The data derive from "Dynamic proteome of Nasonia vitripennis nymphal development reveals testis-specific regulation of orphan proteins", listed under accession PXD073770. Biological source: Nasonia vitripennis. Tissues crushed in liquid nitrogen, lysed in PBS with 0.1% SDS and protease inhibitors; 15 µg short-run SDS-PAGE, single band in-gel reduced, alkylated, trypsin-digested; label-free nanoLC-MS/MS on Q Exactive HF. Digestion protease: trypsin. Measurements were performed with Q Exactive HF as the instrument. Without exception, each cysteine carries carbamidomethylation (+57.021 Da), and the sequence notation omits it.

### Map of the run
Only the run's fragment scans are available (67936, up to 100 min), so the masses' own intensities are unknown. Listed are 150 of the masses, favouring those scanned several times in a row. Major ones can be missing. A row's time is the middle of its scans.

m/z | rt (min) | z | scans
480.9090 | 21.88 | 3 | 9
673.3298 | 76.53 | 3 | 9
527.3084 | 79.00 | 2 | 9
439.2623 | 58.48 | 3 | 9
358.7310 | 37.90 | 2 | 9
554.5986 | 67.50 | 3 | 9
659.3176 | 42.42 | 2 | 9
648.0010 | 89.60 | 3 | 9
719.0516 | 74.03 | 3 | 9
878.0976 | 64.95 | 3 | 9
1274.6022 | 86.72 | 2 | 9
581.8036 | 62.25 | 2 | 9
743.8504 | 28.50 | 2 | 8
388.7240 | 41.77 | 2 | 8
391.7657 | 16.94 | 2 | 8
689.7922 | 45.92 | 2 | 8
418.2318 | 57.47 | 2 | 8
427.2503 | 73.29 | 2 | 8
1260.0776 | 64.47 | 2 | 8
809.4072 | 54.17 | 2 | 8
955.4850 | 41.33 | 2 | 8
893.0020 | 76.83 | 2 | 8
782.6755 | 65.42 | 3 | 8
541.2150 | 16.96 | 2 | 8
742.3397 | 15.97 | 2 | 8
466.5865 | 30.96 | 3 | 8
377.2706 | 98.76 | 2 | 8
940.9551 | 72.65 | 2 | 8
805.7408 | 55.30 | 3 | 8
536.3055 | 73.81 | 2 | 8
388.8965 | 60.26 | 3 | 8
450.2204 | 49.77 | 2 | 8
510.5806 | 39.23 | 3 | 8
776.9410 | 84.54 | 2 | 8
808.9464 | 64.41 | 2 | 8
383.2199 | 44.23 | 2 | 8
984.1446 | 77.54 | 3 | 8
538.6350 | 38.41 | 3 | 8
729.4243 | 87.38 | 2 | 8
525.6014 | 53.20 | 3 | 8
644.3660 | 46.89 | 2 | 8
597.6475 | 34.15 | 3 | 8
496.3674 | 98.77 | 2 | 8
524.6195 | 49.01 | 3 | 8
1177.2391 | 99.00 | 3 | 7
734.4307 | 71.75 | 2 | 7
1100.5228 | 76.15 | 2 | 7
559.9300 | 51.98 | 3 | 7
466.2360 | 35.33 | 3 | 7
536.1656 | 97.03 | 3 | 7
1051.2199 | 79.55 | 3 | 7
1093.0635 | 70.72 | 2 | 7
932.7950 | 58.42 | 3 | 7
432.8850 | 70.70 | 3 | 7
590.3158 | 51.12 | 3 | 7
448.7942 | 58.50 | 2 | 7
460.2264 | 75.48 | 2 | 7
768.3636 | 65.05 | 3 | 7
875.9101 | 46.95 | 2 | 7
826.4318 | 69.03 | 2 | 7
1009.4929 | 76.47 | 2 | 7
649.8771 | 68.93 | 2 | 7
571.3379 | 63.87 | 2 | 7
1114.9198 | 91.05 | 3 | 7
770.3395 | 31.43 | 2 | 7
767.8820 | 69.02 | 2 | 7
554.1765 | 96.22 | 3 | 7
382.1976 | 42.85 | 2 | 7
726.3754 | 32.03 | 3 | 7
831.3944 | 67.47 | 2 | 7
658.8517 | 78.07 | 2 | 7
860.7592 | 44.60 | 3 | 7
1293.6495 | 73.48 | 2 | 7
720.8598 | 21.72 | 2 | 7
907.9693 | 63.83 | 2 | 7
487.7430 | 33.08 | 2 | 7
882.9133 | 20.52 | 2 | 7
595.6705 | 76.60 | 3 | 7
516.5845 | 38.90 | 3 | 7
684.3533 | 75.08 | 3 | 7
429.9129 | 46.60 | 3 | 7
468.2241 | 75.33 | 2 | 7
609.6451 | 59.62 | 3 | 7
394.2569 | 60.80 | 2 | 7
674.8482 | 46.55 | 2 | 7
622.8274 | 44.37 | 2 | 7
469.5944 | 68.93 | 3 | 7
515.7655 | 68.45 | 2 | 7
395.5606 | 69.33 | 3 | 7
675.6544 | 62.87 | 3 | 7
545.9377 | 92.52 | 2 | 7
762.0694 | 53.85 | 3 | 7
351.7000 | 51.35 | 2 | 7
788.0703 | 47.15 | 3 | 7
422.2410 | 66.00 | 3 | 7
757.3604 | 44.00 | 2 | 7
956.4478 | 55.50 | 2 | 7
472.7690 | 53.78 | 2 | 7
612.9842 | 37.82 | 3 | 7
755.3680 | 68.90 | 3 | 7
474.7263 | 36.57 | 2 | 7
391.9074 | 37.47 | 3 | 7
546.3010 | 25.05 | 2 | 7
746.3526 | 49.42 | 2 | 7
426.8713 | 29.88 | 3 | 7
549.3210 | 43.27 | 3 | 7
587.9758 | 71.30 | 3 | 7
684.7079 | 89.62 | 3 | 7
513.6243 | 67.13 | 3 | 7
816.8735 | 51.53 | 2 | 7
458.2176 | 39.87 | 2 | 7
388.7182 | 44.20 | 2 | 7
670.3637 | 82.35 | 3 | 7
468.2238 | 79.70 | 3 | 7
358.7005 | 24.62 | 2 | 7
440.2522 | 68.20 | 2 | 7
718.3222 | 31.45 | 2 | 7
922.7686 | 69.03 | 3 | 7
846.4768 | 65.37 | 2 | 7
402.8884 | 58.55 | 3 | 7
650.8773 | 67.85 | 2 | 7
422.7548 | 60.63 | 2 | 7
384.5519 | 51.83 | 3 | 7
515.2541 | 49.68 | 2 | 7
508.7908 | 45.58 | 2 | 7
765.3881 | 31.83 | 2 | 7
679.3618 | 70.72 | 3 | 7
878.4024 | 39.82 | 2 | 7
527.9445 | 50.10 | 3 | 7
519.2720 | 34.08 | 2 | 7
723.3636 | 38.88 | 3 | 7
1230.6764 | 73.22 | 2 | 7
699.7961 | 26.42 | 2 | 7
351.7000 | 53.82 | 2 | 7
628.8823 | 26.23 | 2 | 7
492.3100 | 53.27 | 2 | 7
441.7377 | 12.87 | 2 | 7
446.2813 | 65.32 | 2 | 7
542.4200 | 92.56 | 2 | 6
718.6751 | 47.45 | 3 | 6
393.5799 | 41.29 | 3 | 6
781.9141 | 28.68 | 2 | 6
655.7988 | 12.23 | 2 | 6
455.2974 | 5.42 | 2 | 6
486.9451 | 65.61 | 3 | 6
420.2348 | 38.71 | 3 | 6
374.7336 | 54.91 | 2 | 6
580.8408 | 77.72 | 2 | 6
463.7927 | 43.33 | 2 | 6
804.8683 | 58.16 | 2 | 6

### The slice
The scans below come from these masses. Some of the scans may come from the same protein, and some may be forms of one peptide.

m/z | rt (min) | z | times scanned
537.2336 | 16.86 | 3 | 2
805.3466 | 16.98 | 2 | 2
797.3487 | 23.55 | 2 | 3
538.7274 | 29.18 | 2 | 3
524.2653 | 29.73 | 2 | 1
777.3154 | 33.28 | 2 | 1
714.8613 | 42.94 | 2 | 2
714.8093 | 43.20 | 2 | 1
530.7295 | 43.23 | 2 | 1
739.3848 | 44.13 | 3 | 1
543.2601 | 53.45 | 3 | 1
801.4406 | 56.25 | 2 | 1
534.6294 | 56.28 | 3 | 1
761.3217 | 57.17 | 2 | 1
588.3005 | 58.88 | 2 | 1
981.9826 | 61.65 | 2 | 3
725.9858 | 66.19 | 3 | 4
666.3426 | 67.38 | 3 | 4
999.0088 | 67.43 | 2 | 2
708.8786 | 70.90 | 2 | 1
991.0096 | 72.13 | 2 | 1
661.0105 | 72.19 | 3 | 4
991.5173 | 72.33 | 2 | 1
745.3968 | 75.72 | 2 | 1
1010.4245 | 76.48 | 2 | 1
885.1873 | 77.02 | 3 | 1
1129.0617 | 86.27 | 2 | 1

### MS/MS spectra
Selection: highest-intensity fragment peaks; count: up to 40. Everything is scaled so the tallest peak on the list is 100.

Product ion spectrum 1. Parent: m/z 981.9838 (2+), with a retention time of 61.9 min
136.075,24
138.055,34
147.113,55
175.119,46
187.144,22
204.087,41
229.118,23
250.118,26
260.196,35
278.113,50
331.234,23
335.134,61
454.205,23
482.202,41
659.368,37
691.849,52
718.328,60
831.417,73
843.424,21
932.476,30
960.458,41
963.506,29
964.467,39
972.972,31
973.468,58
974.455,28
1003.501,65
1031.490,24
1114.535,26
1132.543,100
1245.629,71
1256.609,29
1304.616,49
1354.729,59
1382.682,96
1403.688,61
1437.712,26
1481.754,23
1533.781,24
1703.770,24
Marked peaks:
147.113: y1 +K
260.196: y2 +I
331.234: y3 +A
659.368: y6 +VND
932.476: y9 +TGD
1003.501: y10 +A
1245.629: y12 +LE
1382.682: y13 +H
691.849: y13²⁺
1481.754: y14 +V
843.424: y16²⁺ +GF
278.113: b2 +NY
335.134: b3 +G
482.202: b4 +F
718.328: b6 +VH
831.417: b7 +L
960.458: b8 +E
1031.490: b9 +A
1132.543: b10 +T
1703.770: b16
1114.535: b10-H2O
250.118: a2
454.205: a4
972.972: prec-H2O²⁺
973.468: prec-NH3²⁺
136.075: imm(Y)
Proposed peptide: NYGFVHLEATGDVNDAIK (0.99)

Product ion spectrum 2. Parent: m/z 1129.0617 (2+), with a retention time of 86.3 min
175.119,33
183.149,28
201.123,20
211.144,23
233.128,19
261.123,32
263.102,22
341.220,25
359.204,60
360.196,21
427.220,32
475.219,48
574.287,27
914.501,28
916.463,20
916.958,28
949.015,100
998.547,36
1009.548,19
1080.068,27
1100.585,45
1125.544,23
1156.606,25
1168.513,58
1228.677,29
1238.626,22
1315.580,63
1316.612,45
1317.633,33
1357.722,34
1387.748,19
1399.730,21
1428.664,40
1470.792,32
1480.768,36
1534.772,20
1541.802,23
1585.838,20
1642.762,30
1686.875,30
Marked peaks:
1168.513: y11
1315.580: y12 +F
1428.664: y13 +L
1642.762: y15 +DV
Proposed peptide: AALPYVDVLFGNESEAEAFSK (0.60)

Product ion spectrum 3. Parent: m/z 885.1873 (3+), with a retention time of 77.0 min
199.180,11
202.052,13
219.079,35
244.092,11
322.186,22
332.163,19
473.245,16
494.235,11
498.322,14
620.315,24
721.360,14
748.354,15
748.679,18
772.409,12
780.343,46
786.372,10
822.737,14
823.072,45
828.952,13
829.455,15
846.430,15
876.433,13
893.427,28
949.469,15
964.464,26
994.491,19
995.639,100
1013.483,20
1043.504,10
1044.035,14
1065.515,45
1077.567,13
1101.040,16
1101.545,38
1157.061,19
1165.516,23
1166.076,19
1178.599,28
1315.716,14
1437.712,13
Marked peaks:
995.639: y9
498.322: y9²⁺
244.092: b2 +NE
494.235: b4 +LH
721.360: b6 +NL
949.469: b8 +LD
1077.567: b9 +K
772.409: b14²⁺
828.952: b15²⁺ +I
829.455: b15²⁺ isotope
Proposed peptide: NELHNLLDKPQLAGIPVLVLGNKR via the M+2 peak (0.90)

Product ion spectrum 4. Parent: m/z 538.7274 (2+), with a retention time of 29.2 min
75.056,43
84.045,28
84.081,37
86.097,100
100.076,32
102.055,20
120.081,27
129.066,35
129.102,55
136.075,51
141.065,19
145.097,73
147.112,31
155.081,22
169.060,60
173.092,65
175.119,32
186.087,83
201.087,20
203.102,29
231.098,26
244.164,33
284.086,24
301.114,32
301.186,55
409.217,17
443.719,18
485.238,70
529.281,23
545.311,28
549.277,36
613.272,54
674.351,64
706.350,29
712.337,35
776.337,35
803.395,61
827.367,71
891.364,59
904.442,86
Marked peaks:
175.119: y1 +R
409.217: y3 +FS
613.272: y5 +GM(ox)
776.337: y6 +Y
891.364: y7 +D
186.087: b2 +GQ
301.114: b3 +D
549.277: y5-CH4SO
712.337: y6-CH4SO
827.367: y7-CH4SO
169.060: b2-NH3
284.086: b3-NH3
84.045: imm(Q-NH3)
120.081: imm(F)
136.075: imm(Y)
Proposed peptide: GQDYGM(ox)FSR (0.99)
Probable co-eluting peptide: ATTEEMIGPK/2 at m/z 538.77, with y1 147.112, b2 173.092, y2 244.164, y3 301.186, y5 545.311, y6 674.351, y7 803.395, y8 904.442

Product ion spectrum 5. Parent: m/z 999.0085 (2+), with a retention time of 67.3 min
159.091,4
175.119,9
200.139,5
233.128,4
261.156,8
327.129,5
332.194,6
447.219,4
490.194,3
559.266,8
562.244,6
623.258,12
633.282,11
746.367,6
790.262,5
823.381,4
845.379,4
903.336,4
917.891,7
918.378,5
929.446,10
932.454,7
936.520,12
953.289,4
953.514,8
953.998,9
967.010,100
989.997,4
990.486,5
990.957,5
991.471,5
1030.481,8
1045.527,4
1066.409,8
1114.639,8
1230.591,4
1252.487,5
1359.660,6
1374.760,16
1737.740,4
Marked peaks:
175.119: y1 +R
1114.639: y10
1374.760: y12 +PY
623.258: b5
559.266: b5-CH4SO
967.010: prec-CH4SO²⁺
989.997: prec-H2O²⁺
990.486: prec-NH3²⁺
Proposed peptide: M(ox)FGRDPYPPPPPPPFLR (0.60)
Probable co-eluting peptide: YPGGDCTSDIWLADDAKN/2 at m/z 999.43, with y2 261.156, y3 332.194, y4 447.219, b5 490.194, y5 562.244, y6 633.282, y7 746.367, y9 1045.527, b10 1066.409, b11 1252.487, y16 1737.740

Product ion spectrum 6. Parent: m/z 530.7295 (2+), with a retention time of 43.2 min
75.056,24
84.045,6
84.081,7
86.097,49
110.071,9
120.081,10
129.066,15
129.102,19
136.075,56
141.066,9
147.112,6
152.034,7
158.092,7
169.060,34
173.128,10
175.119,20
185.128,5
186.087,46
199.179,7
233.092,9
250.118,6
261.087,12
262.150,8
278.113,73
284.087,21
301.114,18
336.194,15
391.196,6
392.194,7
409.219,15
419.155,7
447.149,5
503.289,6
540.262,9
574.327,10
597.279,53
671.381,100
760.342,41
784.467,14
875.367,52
Against scan 4, the neutral mass is about 16.00 Da lighter. Shared peaks include that scan's b2, b3, y1 and y3. Shifted by that mass: scan 4's y5 to 597.279, y6 to 760.342, y7 to 875.367.
Marked peaks:
175.119: y1 +R
262.150: y2 +S
409.219: y3 +F
540.262: y4 +M
597.279: y5 +G
760.342: y6 +Y
875.367: y7 +D
186.087: b2 +GQ
301.114: b3 +D
392.194: y3-NH3
169.060: b2-NH3
284.087: b3-NH3
447.149: b4-NH3
158.092: a2
84.045: imm(Q-NH3)
120.081: imm(F)
136.075: imm(Y)
Proposed peptide: GQDYGMFSR (0.99)

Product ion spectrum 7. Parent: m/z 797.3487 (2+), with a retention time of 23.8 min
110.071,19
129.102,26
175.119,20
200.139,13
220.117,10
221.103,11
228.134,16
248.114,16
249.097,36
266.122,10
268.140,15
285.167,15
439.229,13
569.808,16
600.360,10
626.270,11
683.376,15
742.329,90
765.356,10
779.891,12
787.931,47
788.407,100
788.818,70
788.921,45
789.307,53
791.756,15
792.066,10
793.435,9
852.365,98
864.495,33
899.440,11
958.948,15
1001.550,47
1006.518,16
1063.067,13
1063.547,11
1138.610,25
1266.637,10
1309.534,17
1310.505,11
Marked peaks:
175.119: y1 +R
626.270: y4 +QCY
852.365: y6 +PE
1309.534: y11
285.167: b2 +QR
742.329: b7
268.140: b2-NH3
Proposed peptide: QRPGMGDPEQCYR (0.90)
Probable co-eluting peptide: QVVQHHAQLIYTR/2 at m/z 796.94, with b2 228.134, y3 439.229, y7 864.495, y8 1001.550, y9 1138.610

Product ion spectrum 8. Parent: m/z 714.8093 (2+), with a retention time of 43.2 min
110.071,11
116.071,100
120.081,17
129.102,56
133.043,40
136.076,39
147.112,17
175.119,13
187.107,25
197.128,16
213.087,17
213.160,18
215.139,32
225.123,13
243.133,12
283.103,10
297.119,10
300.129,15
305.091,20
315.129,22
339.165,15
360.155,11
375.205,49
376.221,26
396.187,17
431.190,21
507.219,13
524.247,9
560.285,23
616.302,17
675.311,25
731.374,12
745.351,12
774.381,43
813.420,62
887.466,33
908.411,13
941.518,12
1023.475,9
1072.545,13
Marked peaks:
116.071: y1 +P
187.107: y2 +A
731.374: y7
1023.475: y9 +YE
305.091: b3 +SGC
431.190: y4-H2O
360.155: int PDF
120.081: imm(F)
133.043: imm(C(cam))
136.076: imm(Y)
Proposed peptide: SGCTYEGKPDFAP (0.90)
Probable co-eluting peptide: ELNGQIVDGQPMK/2 at m/z 714.86, with y1 147.112, b2 243.133, y3 375.205, y5 560.285, y6 675.311, y7 774.381, y8 887.466, y10 1072.545

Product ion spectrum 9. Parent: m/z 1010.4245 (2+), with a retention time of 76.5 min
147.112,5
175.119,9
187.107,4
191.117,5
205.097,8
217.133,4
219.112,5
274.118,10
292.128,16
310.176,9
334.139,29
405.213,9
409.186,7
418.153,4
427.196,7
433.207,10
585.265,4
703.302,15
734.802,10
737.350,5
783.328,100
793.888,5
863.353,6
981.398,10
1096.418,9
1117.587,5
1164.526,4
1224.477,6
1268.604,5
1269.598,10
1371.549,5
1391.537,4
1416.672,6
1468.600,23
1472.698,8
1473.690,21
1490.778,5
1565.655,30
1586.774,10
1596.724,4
Marked peaks:
175.119: y1 +R
703.302: y5
981.398: y7 +YD
1096.418: y8 +D
1224.477: y9 +Q
1371.549: y10 +F
1468.600: y11 +P
734.802: y11²⁺
1565.655: y12 +P
783.328: y12²⁺
205.097: b2 +FG
292.128: b3 +S
274.118: b3-H2O
585.265: int PPFQD
Proposed peptide: FGSYPPFQDYDSYYDR (0.99)

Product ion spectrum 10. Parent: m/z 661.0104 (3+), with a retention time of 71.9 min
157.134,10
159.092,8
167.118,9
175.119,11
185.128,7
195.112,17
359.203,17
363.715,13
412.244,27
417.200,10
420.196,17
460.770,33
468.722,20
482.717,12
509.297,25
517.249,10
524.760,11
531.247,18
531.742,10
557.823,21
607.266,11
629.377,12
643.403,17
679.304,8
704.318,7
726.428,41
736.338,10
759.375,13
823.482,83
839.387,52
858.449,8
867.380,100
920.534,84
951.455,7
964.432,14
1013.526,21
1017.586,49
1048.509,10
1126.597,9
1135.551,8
Marked peaks:
175.119: y1 +R
629.377: y5
726.428: y6 +P
363.715: y6²⁺
823.482: y7 +P
412.244: y7²⁺
920.534: y8 +P
460.770: y8²⁺
1017.586: y9 +P
509.297: y9²⁺
557.823: y10²⁺ +P
607.266: b5
704.318: b6 +P
867.380: b7 +Y
964.432: b8 +P
482.717: b8²⁺
531.247: b9²⁺ +P
839.387: a7
167.118: int PP-CO
195.112: int PP
Proposed peptide: MFGRDPYPPPPPPPFLR (0.99)

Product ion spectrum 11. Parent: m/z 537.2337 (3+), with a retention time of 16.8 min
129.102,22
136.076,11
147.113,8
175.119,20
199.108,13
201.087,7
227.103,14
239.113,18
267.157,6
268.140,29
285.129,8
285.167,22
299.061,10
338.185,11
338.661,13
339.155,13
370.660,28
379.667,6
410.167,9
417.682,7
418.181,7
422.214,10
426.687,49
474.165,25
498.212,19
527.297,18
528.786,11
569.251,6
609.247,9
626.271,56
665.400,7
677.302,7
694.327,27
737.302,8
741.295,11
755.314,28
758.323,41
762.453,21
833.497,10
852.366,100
Compared with scan 7, this peptide measures about 16.00 Da heavier. Shared peaks include that scan's b2, y1, y4 and y6. Moved by the same mass: scan 7's b7 to 758.323.
Marked peaks:
175.119: y1 +R
338.185: y2 +Y
498.212: y3 +C
626.271: y4 +Q
755.314: y5 +E
852.366: y6 +P
426.687: y6²⁺
285.167: b2 +QR
758.323: b7
379.667: b7²⁺
609.247: y4-NH3
737.302: y5-H2O
417.682: y6-H2O²⁺
267.157: b2-H2O
268.140: b2-NH3
422.214: b4-NH3
569.251: b5-NH3
285.129: b5-NH3²⁺
694.327: b7-CH4SO
741.295: b7-NH3
370.660: b7-H2O²⁺
199.108: int PE-CO
227.103: int PE
474.165: int PGM(ox)GD
136.076: imm(Y)
418.181: y6-H2O²⁺ isotope
Proposed peptide: QRPGM(ox)GDPEQCYR (0.99)

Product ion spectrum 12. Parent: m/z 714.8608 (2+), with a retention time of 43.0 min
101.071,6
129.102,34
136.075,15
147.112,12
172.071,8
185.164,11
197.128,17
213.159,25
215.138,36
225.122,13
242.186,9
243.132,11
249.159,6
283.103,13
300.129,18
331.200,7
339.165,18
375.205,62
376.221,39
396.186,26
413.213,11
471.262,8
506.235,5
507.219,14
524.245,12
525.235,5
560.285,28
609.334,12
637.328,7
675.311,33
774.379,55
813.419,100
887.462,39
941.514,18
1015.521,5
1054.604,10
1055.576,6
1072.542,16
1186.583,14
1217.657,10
Marked peaks:
147.112: y1 +K
375.205: y3 +PM
560.285: y5 +GQ
675.311: y6 +D
774.379: y7 +V
887.462: y8 +I
1015.521: y9 +Q
1072.542: y10 +G
1186.583: y11 +N
243.132: b2 +EL
129.102: y1-H2O
225.122: b2-H2O
339.165: b3-H2O
396.186: b4-H2O
524.245: b5-H2O
637.328: b6-H2O
215.138: a2
172.071: int NG
185.164: int IV-CO
213.159: int IV
300.129: int NGQ
413.213: int LNGQ
101.071: imm(Q)
Proposed peptide: ELNGQIVDGQPMK (0.99)

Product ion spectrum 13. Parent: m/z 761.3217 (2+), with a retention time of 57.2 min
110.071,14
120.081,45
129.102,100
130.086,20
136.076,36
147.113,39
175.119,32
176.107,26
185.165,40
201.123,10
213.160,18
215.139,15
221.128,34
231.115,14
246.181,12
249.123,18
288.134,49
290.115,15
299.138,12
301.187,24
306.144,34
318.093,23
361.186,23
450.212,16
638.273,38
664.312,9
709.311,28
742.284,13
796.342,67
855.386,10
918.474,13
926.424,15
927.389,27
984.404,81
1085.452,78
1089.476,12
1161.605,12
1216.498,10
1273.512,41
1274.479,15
Marked peaks:
175.119: y1 +R
450.212: y4 +GSM
638.273: y6 +GM
709.311: y7 +A
796.342: y8 +S
927.389: y9 +M
984.404: y10 +G
1085.452: y11 +T
1273.512: y13 +GM
249.123: b2 +FT
306.144: b3 +G
231.115: b2-H2O
288.134: b3-H2O
221.128: a2
290.115: int TGM
120.081: imm(F)
Proposed peptide: FTGMTGMSAGMGSMR (0.99)

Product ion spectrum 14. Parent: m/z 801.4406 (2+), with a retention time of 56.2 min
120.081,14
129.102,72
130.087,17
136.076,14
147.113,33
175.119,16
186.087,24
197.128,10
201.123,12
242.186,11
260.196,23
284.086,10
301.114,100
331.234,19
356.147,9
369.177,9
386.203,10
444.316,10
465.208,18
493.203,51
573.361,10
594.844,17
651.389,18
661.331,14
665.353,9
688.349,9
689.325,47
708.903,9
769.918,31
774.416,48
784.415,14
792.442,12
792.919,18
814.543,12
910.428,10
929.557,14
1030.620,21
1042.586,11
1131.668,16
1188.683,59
Marked peaks:
147.113: y1 +K
260.196: y2 +L
331.234: y3 +A
444.316: y4 +I
573.361: y5 +E
814.543: y7 +LK
929.557: y8 +D
1030.620: y9 +T
1131.668: y10 +T
1188.683: y11 +G
594.844: y11²⁺
651.389: y12²⁺ +L
708.903: y13²⁺ +D
186.087: b2 +AN
301.114: b3 +D
129.102: y1-H2O
130.087: y1-NH3
242.186: y2-H2O
284.086: b3-NH3
792.442: prec-H2O²⁺
792.919: prec-NH3²⁺
Proposed peptide: ANDLGTTDLKEIALK (0.99)

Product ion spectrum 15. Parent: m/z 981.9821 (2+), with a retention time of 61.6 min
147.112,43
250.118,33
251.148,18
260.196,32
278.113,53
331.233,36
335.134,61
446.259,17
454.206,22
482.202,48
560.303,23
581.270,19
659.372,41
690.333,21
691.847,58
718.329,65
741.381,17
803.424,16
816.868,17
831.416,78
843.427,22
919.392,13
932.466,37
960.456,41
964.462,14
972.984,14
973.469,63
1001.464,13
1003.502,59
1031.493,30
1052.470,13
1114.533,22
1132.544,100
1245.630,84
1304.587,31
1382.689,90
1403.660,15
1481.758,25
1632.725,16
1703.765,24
Same precursor as scan 1 and at about the same time. The peaks in common include that scan's y6, y9, y10, y12, y13, y13²⁺, y14 and y16²⁺.
Marked peaks:
147.112: y1 +K
260.196: y2 +I
331.233: y3 +A
446.259: y4 +D
560.303: y5 +N
659.372: y6 +V
932.466: y9 +TGD
1003.502: y10 +A
1245.630: y12 +LE
1382.689: y13 +H
691.847: y13²⁺
1481.758: y14 +V
741.381: y14²⁺
843.427: y16²⁺ +GF
278.113: b2 +NY
335.134: b3 +G
482.202: b4 +F
581.270: b5 +V
718.329: b6 +H
831.416: b7 +L
960.456: b8 +E
1031.493: b9 +A
1132.544: b10 +T
1304.587: b12 +GD
1403.660: b13 +V
1632.725: b15 +ND
816.868: b15²⁺
1703.765: b16 +A
1114.533: b10-H2O
250.118: a2
454.206: a4
690.333: a6
973.469: prec-NH3²⁺
251.148: int HL
Proposed peptide: NYGFVHLEATGDVNDAIK (0.99)

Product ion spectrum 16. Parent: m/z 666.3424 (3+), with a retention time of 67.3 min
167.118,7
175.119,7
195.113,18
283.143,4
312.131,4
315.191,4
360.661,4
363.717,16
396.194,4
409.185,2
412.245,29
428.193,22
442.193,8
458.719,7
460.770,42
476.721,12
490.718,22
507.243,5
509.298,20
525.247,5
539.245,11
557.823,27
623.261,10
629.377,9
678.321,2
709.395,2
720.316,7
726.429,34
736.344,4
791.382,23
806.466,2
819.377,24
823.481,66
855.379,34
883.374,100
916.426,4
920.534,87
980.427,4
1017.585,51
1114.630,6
Compared with scan 10, the neutral mass is about 16.00 Da heavier. The peaks in common include that scan's y6²⁺, y7, y7²⁺, y8, y8²⁺, y9, y9²⁺ and y10²⁺. Shifted by that mass, divided by the ion's charge: that scan's b5 to 623.261, b6 to 720.316, b7 to 883.374, b8 to 980.427, b8²⁺ to 490.718.
Marked peaks:
175.119: y1 +R
629.377: y5
315.191: y5²⁺
726.429: y6 +P
363.717: y6²⁺
823.481: y7 +P
412.245: y7²⁺
920.534: y8 +P
460.770: y8²⁺
1017.585: y9 +P
509.298: y9²⁺
1114.630: y10 +P
557.823: y10²⁺
623.261: b5
312.131: b5²⁺
720.316: b6 +P
360.661: b6²⁺
883.374: b7 +Y
442.193: b7²⁺
980.427: b8 +P
490.718: b8²⁺
539.245: b9²⁺ +P
709.395: y6-NH3
819.377: b7-CH4SO
916.426: b8-CH4SO
855.379: a7
167.118: int PP-CO
195.113: int PP
Proposed peptide: M(ox)FGRDPYPPPPPPPFLR (0.99)

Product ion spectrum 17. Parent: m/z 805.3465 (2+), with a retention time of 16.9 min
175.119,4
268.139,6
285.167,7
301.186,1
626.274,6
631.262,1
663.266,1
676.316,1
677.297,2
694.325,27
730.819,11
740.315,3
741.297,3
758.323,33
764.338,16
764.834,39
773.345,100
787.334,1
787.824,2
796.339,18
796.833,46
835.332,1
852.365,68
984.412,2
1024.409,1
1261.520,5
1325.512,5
The same neutral mass as scan 11, in a different charge state and at about the same time. Shared peaks include scan 11's b2, b7, y1, y4 and y6.
Marked peaks:
175.119: y1 +R
626.274: y4 +QCY
852.365: y6 +PE
1024.409: y8 +GD
1325.512: y11 +PGM(ox)
663.266: y11²⁺
285.167: b2 +QR
758.323: b7
984.412: b9 +PE
835.332: y6-NH3
1261.520: y11-CH4SO
631.262: y11-CH4SO²⁺
268.139: b2-NH3
694.325: b7-CH4SO
740.315: b7-H2O
741.297: b7-NH3
773.345: prec-CH4SO²⁺
796.339: prec-H2O²⁺
796.833: prec-NH3²⁺
Proposed peptide: QRPGM(ox)GDPEQCYR (0.90)

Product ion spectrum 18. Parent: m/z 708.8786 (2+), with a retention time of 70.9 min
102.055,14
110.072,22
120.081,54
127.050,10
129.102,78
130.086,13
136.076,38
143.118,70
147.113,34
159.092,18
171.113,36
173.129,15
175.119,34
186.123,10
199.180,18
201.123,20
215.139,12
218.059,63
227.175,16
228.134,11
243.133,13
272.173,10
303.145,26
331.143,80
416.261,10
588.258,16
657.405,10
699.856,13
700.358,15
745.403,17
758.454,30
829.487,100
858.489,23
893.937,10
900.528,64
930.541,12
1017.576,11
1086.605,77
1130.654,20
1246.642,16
Marked peaks:
175.119: y1 +R
416.261: y3 +IQ
657.405: y5 +QI
758.454: y6 +T
829.487: y7 +A
900.528: y8 +A
1086.605: y9 +W
218.059: b2 +CG
331.143: b3 +I
588.258: b5 +WA
303.145: a3
700.358: prec-NH3²⁺
143.118: int GI-CO
171.113: int GI
199.180: int II-CO
227.175: int II
159.092: imm(W)
Proposed peptide: CGIWAATQIIQR (0.90)

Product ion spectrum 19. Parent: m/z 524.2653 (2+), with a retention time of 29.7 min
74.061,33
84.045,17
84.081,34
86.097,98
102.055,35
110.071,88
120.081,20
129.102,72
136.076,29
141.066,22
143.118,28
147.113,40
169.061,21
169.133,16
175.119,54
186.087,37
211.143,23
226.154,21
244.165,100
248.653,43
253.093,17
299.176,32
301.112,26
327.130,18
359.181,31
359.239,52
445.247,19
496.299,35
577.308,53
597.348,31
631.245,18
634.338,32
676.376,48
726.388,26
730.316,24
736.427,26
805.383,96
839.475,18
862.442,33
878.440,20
Compared with scan 14, the neutral mass is about 554.35 Da lighter. The peaks in common include that scan's b2, b3 and y1. Shifted by that mass: scan 14's y10 to 577.308 (y5 here), y11 to 634.338 (y6 here).
Marked peaks:
147.113: y1 +K
577.308: y5
634.338: y6 +G
862.442: y8 +DL
186.087: b2 +AN
301.112: b3 +D
129.102: y1-H2O
169.061: b2-NH3
74.061: imm(T)
84.081: imm(K-NH3)
86.097: imm(L/I)
Proposed peptide: ANDLGTTDLK (0.90)
Probable co-eluting peptide: TNDHYVIETHALR/3 at m/z 523.60, with y1 175.119, y3 359.239, y4 496.299, b5 631.245, y6 726.388, b6 730.316, y7 839.475

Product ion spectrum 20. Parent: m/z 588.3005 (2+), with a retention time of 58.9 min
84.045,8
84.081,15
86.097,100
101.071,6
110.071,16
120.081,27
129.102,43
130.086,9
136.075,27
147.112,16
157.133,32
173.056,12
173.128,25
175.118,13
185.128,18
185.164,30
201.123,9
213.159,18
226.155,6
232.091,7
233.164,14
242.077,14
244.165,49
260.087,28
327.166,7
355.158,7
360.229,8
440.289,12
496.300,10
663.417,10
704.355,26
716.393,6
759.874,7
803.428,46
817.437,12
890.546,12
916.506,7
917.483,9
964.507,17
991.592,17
Marked peaks:
147.112: y1 +K
244.165: y2 +P
440.289: y4 +PV
716.393: y6 +EF
803.428: y7 +S
916.506: y8 +I
173.056: b2 +DG
260.087: b3 +S
129.102: y1-H2O
130.086: y1-NH3
226.155: y2-H2O
242.077: b3-H2O
355.158: b4-H2O
232.091: a3
173.128: int SI-CO
201.123: int SI
84.045: imm(E-H2O)
84.081: imm(K-NH3)
86.097: imm(L/I)
120.081: imm(F)
Proposed peptide: DGSISEFPVPK (0.99)

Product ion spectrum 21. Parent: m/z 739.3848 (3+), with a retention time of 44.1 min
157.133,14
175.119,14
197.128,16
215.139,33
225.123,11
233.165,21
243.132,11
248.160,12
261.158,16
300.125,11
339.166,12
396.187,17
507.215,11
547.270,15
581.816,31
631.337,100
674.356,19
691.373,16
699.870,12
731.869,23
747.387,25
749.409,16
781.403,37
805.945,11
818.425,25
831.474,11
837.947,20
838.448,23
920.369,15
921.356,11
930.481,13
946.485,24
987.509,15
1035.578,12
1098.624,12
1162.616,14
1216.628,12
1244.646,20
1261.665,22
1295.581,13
Marked peaks:
175.119: y1 +R
691.373: y6
1162.616: y10
581.816: y10²⁺
674.356: y12²⁺ +GQ
731.869: y13²⁺ +D
781.403: y14²⁺ +V
837.947: y15²⁺ +I
930.481: y17²⁺ +GQ
987.509: y18²⁺ +N
243.132: b2 +EL
1098.624: y10-CH4SO
699.870: y13-CH4SO²⁺
749.409: y14-CH4SO²⁺
805.945: y15-CH4SO²⁺
225.123: b2-H2O
339.166: b3-H2O
396.187: b4-H2O
215.139: a2
838.448: y15²⁺ isotope
Proposed peptide: ELNGQIVDGQPM(ox)KVQISTSR (0.90)
Probable co-eluting peptide: ALDSM(ox)QASLEAEAK/2 at m/z 740.35, with y5 547.270, y7 747.387, y8 818.425, y9 946.485, y12 1295.581

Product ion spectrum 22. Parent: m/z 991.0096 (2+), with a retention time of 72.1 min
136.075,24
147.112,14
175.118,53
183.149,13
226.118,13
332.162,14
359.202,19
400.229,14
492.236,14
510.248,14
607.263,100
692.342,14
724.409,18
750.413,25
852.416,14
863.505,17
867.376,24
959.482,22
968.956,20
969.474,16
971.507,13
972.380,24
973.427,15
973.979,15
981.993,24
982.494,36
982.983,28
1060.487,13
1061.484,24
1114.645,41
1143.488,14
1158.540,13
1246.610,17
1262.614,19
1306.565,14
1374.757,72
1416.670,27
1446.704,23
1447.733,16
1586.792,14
The same neutral mass as scan 10, in a different charge state and at about the same time. The peaks in common include scan 10's b5, b7 and y1.
Marked peaks:
175.118: y1 +R
1114.645: y10
1374.757: y12 +PY
492.236: b4
607.263: b5 +D
867.376: b7 +PY
1061.484: b9 +PP
1158.540: b10 +P
981.993: prec-H2O²⁺
982.494: prec-NH3²⁺
136.075: imm(Y)
Proposed peptide: MFGRDPYPPPPPPPFLR (0.90)

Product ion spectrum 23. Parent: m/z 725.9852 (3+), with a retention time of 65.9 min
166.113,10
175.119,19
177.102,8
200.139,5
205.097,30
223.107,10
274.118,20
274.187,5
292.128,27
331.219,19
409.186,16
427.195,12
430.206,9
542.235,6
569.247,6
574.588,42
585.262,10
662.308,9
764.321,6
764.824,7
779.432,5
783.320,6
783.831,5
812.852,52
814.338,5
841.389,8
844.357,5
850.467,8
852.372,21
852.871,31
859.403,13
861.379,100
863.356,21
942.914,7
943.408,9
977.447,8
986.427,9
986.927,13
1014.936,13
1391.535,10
Against scan 9, the neutral mass is about 156.10 Da heavier. The peaks in common include that scan's b2, b3 and y1. Moved by the same mass, divided by the ion's charge: that scan's y5 to 859.403 (y6 here), y11²⁺ to 812.852 (y12²⁺ here), y12²⁺ to 861.379 (y13²⁺ here).
Marked peaks:
175.119: y1 +R
331.219: y2 +R
166.113: y2²⁺
859.403: y6
430.206: y6²⁺
569.247: y8²⁺ +YD
764.321: y11²⁺ +FQD
812.852: y12²⁺ +P
861.379: y13²⁺ +P
942.914: y14²⁺ +Y
986.427: y15²⁺ +S
1014.936: y16²⁺ +G
205.097: b2 +FG
292.128: b3 +S
841.389: y6-H2O
852.372: y13-H2O²⁺
852.871: y13-NH3²⁺
274.118: b3-H2O
177.102: a2
585.262: int PPFQD
764.824: y11²⁺ isotope
943.408: y14²⁺ isotope
986.927: y15²⁺ isotope
Proposed peptide: FGSYPPFQDYDSYYDRR (0.99)

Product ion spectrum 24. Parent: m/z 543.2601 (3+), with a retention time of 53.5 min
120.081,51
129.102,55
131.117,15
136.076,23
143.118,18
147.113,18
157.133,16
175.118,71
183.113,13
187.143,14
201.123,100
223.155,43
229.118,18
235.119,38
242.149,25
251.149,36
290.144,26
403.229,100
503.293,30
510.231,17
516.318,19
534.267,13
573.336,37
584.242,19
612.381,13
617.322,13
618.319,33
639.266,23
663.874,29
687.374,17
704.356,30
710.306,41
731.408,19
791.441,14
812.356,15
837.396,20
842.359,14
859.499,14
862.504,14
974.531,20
Marked peaks:
175.118: y1 +R
290.144: y2 +D
403.229: y3 +I
516.318: y4 +L
573.336: y5 +G
687.374: y6 +N
229.118: b2 +DL
534.267: b5 +PHA
812.356: b7 +YD
201.123: a2
584.242: int PHAYD
136.076: imm(Y)
Proposed peptide: DLPHAYDENGLIDR (0.99)

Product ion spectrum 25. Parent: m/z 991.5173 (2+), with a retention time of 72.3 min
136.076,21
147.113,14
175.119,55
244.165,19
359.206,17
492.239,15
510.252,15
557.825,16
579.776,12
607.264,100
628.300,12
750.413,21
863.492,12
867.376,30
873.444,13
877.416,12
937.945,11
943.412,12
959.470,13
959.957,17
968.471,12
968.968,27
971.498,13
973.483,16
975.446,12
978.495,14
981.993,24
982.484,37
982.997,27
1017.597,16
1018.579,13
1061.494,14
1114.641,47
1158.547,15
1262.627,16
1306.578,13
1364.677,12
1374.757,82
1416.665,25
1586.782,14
Marked peaks:
175.119: y1 +R
1017.597: y9
1114.641: y10 +P
557.825: y10²⁺
1374.757: y12 +PY
492.239: b4
607.264: b5 +D
867.376: b7 +PY
1061.494: b9 +PP
1158.547: b10 +P
579.776: b10²⁺
628.300: b11²⁺ +P
981.993: prec-H2O²⁺
982.484: prec-NH3²⁺
136.076: imm(Y)
Proposed peptide: MFGRDPYPPPPPPPFLR via the M+1 peak (0.99)

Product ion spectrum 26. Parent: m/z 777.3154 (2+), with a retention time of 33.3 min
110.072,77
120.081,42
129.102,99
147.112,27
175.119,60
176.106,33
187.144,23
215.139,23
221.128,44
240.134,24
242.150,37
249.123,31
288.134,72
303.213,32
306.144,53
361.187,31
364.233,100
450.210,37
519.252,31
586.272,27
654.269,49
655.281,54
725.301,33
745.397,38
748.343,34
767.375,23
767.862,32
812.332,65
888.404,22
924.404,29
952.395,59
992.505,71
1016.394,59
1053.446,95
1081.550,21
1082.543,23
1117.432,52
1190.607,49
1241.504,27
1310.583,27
Compared with scan 13, this peptide measures about 31.99 Da heavier. Shared peaks include that scan's b2, b3, y1 and y4. Moved by the same mass: that scan's y10 to 1016.394, y11 to 1117.432.
Marked peaks:
175.119: y1 +R
450.210: y4 +GSM
654.269: y6 +GM(ox)
725.301: y7 +A
812.332: y8 +S
1016.394: y10 +GM(ox)
1117.432: y11 +T
249.123: b2 +FT
306.144: b3 +G
748.343: y8-CH4SO
952.395: y10-CH4SO
1053.446: y11-CH4SO
1241.504: y13-CH4SO
288.134: b3-H2O
221.128: a2
120.081: imm(F)
Proposed peptide: FTGMTGM(ox)SAGM(ox)GSMR (0.90); else FTGMTGM(ox)SAGMGSM(ox)R (0.05)
These differ only in where the modification sits.

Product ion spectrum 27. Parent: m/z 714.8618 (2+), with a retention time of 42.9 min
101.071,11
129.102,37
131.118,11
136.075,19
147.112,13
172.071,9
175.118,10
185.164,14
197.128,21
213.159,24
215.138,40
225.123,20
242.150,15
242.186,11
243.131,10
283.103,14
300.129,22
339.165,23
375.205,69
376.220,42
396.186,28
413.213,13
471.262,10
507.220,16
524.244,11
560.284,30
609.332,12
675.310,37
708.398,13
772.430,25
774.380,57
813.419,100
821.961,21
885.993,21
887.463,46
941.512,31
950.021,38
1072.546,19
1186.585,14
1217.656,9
Same precursor as scan 12 and at about the same time. Shared peaks include that scan's y1, y3, y5, y6, y7, y8, y10 and y11.
Marked peaks:
147.112: y1 +K
375.205: y3 +PM
560.284: y5 +GQ
675.310: y6 +D
774.380: y7 +V
887.463: y8 +I
1072.546: y10 +GQ
1186.585: y11 +N
243.131: b2 +EL
129.102: y1-H2O
225.123: b2-H2O
339.165: b3-H2O
396.186: b4-H2O
524.244: b5-H2O
215.138: a2
172.071: int NG
185.164: int IV-CO
213.159: int IV
242.150: int QI
300.129: int NGQ
413.213: int LNGQ
101.071: imm(Q)
Proposed peptide: ELNGQIVDGQPMK (0.99)

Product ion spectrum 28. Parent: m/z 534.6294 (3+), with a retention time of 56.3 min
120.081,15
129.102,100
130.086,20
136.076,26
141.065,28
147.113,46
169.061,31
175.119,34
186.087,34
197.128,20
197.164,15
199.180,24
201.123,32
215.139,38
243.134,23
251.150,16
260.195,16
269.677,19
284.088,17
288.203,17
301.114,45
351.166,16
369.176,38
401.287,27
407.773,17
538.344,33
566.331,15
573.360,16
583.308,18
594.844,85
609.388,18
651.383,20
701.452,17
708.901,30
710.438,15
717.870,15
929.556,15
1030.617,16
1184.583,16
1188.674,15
Same neutral mass as scan 14, at another charge and at about the same time. Shared peaks include scan 14's y2, y5, y8, y9, y11, y11²⁺, y12²⁺ and y13²⁺.
Marked peaks:
147.113: y1 +K
260.195: y2 +L
573.360: y5 +EIA
701.452: y6 +K
407.773: y7²⁺ +L
929.556: y8 +D
1030.617: y9 +T
566.331: y10²⁺ +T
1188.674: y11 +G
594.844: y11²⁺
651.383: y12²⁺ +L
708.901: y13²⁺ +D
186.087: b2 +AN
301.114: b3 +D
129.102: y1-H2O
130.086: y1-NH3
169.061: b2-NH3
284.088: b3-NH3
215.139: int EI-CO
243.134: int EI
Proposed peptide: ANDLGTTDLKEIALK (0.99)

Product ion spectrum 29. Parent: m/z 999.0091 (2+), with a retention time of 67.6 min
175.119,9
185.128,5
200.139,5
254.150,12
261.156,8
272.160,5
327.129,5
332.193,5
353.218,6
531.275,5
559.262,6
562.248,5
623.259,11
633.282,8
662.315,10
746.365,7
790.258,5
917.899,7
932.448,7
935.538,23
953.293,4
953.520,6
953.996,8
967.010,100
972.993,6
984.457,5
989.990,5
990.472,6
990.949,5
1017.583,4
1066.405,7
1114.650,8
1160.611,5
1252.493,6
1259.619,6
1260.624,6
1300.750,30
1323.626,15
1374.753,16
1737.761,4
The same neutral mass as scan 16, in a different charge state and at about the same time. Shared peaks include scan 16's b5, y1, y9 and y10.
Marked peaks:
175.119: y1 +R
1017.583: y9
1114.650: y10 +P
1374.753: y12 +PY
623.259: b5
559.262: b5-CH4SO
967.010: prec-CH4SO²⁺
989.990: prec-H2O²⁺
Proposed peptide: M(ox)FGRDPYPPPPPPPFLR (0.90)
Probable co-eluting peptide: YPGGDCTSDIWLADDAKN/2 at m/z 999.43, with y2 261.156, y3 332.193, y5 562.248, y6 633.282, y7 746.365, y8 932.448, b10 1066.405, b11 1252.493

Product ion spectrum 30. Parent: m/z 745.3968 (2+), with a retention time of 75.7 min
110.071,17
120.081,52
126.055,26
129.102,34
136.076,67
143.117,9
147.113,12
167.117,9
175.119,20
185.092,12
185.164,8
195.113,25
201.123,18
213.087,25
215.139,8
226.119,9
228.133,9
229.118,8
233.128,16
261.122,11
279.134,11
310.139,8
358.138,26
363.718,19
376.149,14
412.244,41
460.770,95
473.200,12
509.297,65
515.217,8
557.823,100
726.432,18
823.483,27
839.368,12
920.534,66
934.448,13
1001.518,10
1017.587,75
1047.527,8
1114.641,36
Compared with scan 22, this peptide measures about 491.23 Da lighter. Recurring here: that scan's y1 and y10. Moved by the same mass: scan 22's b7 to 376.149 (b3 here).
Marked peaks:
175.119: y1 +R
726.432: y6
363.718: y6²⁺
823.483: y7 +P
412.244: y7²⁺
920.534: y8 +P
460.770: y8²⁺
1017.587: y9 +P
509.297: y9²⁺
1114.641: y10 +P
557.823: y10²⁺
213.087: b2 +DP
376.149: b3 +Y
473.200: b4 +P
358.138: b3-H2O
185.092: a2
167.117: int PP-CO
195.113: int PP
233.128: int PY-CO
261.122: int PY
120.081: imm(F)
136.076: imm(Y)
Proposed peptide: DPYPPPPPPPFLR (0.99)

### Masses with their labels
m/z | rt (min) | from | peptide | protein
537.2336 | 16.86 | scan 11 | QRPGM(ox)GDPEQCYR | adenosine kinase (A0A7M7QQM6)
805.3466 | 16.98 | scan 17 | QRPGM(ox)GDPEQCYR | adenosine kinase (A0A7M7QQM6)
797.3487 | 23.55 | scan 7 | QRPGMGDPEQCYR | adenosine kinase (A0A7M7QQM6)
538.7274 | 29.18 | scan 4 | GQDYGM(ox)FSR | adenosine kinase (A0A7M7QQM6)
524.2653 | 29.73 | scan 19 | ANDLGTTDLK | adenosine kinase (A0A7M7QQM6)
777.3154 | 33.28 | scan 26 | FTGMTGM(ox)SAGM(ox)GSMR (site uncertain) | adenosine kinase (A0A7M7QQM6)
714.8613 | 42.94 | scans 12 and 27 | ELNGQIVDGQPMK | adenosine kinase (A0A7M7QQM6)
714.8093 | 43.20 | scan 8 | SGCTYEGKPDFAP | adenosine kinase (A0A7M7QQM6)
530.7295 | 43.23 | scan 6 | GQDYGMFSR | adenosine kinase (A0A7M7QQM6)
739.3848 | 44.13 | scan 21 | ELNGQIVDGQPM(ox)KVQISTSR | adenosine kinase (A0A7M7QQM6)
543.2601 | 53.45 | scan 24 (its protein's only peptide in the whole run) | DLPHAYDENGLIDR | Uncharacterized protein (A0A7M7G0Y7) (rests on one peptide)
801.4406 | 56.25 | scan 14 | ANDLGTTDLKEIALK | adenosine kinase (A0A7M7QQM6)
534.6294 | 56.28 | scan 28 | ANDLGTTDLKEIALK | adenosine kinase (A0A7M7QQM6)
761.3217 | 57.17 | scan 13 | FTGMTGMSAGMGSMR | adenosine kinase (A0A7M7QQM6)
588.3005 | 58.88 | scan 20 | DGSISEFPVPK | adenosine kinase (A0A7M7QQM6)
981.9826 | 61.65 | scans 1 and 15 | NYGFVHLEATGDVNDAIK | adenosine kinase (A0A7M7QQM6)
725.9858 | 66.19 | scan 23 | FGSYPPFQDYDSYYDRR | adenosine kinase (A0A7M7QQM6)
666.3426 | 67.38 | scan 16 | M(ox)FGRDPYPPPPPPPFLR | adenosine kinase (A0A7M7QQM6)
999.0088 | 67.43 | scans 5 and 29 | M(ox)FGRDPYPPPPPPPFLR | adenosine kinase (A0A7M7QQM6)
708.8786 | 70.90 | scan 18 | CGIWAATQIIQR | adenosine kinase (A0A7M7QQM6)
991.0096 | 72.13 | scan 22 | MFGRDPYPPPPPPPFLR | adenosine kinase (A0A7M7QQM6)
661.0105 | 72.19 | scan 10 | MFGRDPYPPPPPPPFLR | adenosine kinase (A0A7M7QQM6)
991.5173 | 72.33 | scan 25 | MFGRDPYPPPPPPPFLR via the M+1 peak | adenosine kinase (A0A7M7QQM6)
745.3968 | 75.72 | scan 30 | DPYPPPPPPPFLR | adenosine kinase (A0A7M7QQM6)
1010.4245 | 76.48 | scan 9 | FGSYPPFQDYDSYYDR | adenosine kinase (A0A7M7QQM6)
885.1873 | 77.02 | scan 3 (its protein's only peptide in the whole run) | NELHNLLDKPQLAGIPVLVLGNKR via the M+2 peak | Uncharacterized protein (A0A7M7G0Y7) (rests on one peptide)
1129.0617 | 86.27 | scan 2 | AALPYVDVLFGNESEAEAFSK (uncertain) | adenosine kinase (A0A7M7QQM6), if the peptide is right

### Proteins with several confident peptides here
- Scans 1, 4, 6, 7, 8, 9, 10, 11, 12, 13, 14, 15, 16, 17, 18, 19, 20, 21, 22, 23, 25, 26, 27, 28, 29 and 30: 15 peptides of adenosine kinase (A0A7M7QQM6). These scans cover residues 123-160, 163-175, 204-220, 229-245, 258-272, 279-287, 526-540, 569-579 and 615-639 of its 639 residues. Scans 2 and 5 may belong here too.
- Scans 3 and 24: 2 peptides of Uncharacterized protein (100114794, A0A7M7G0Y7). These scans cover residues 109-146 of its 186 residues.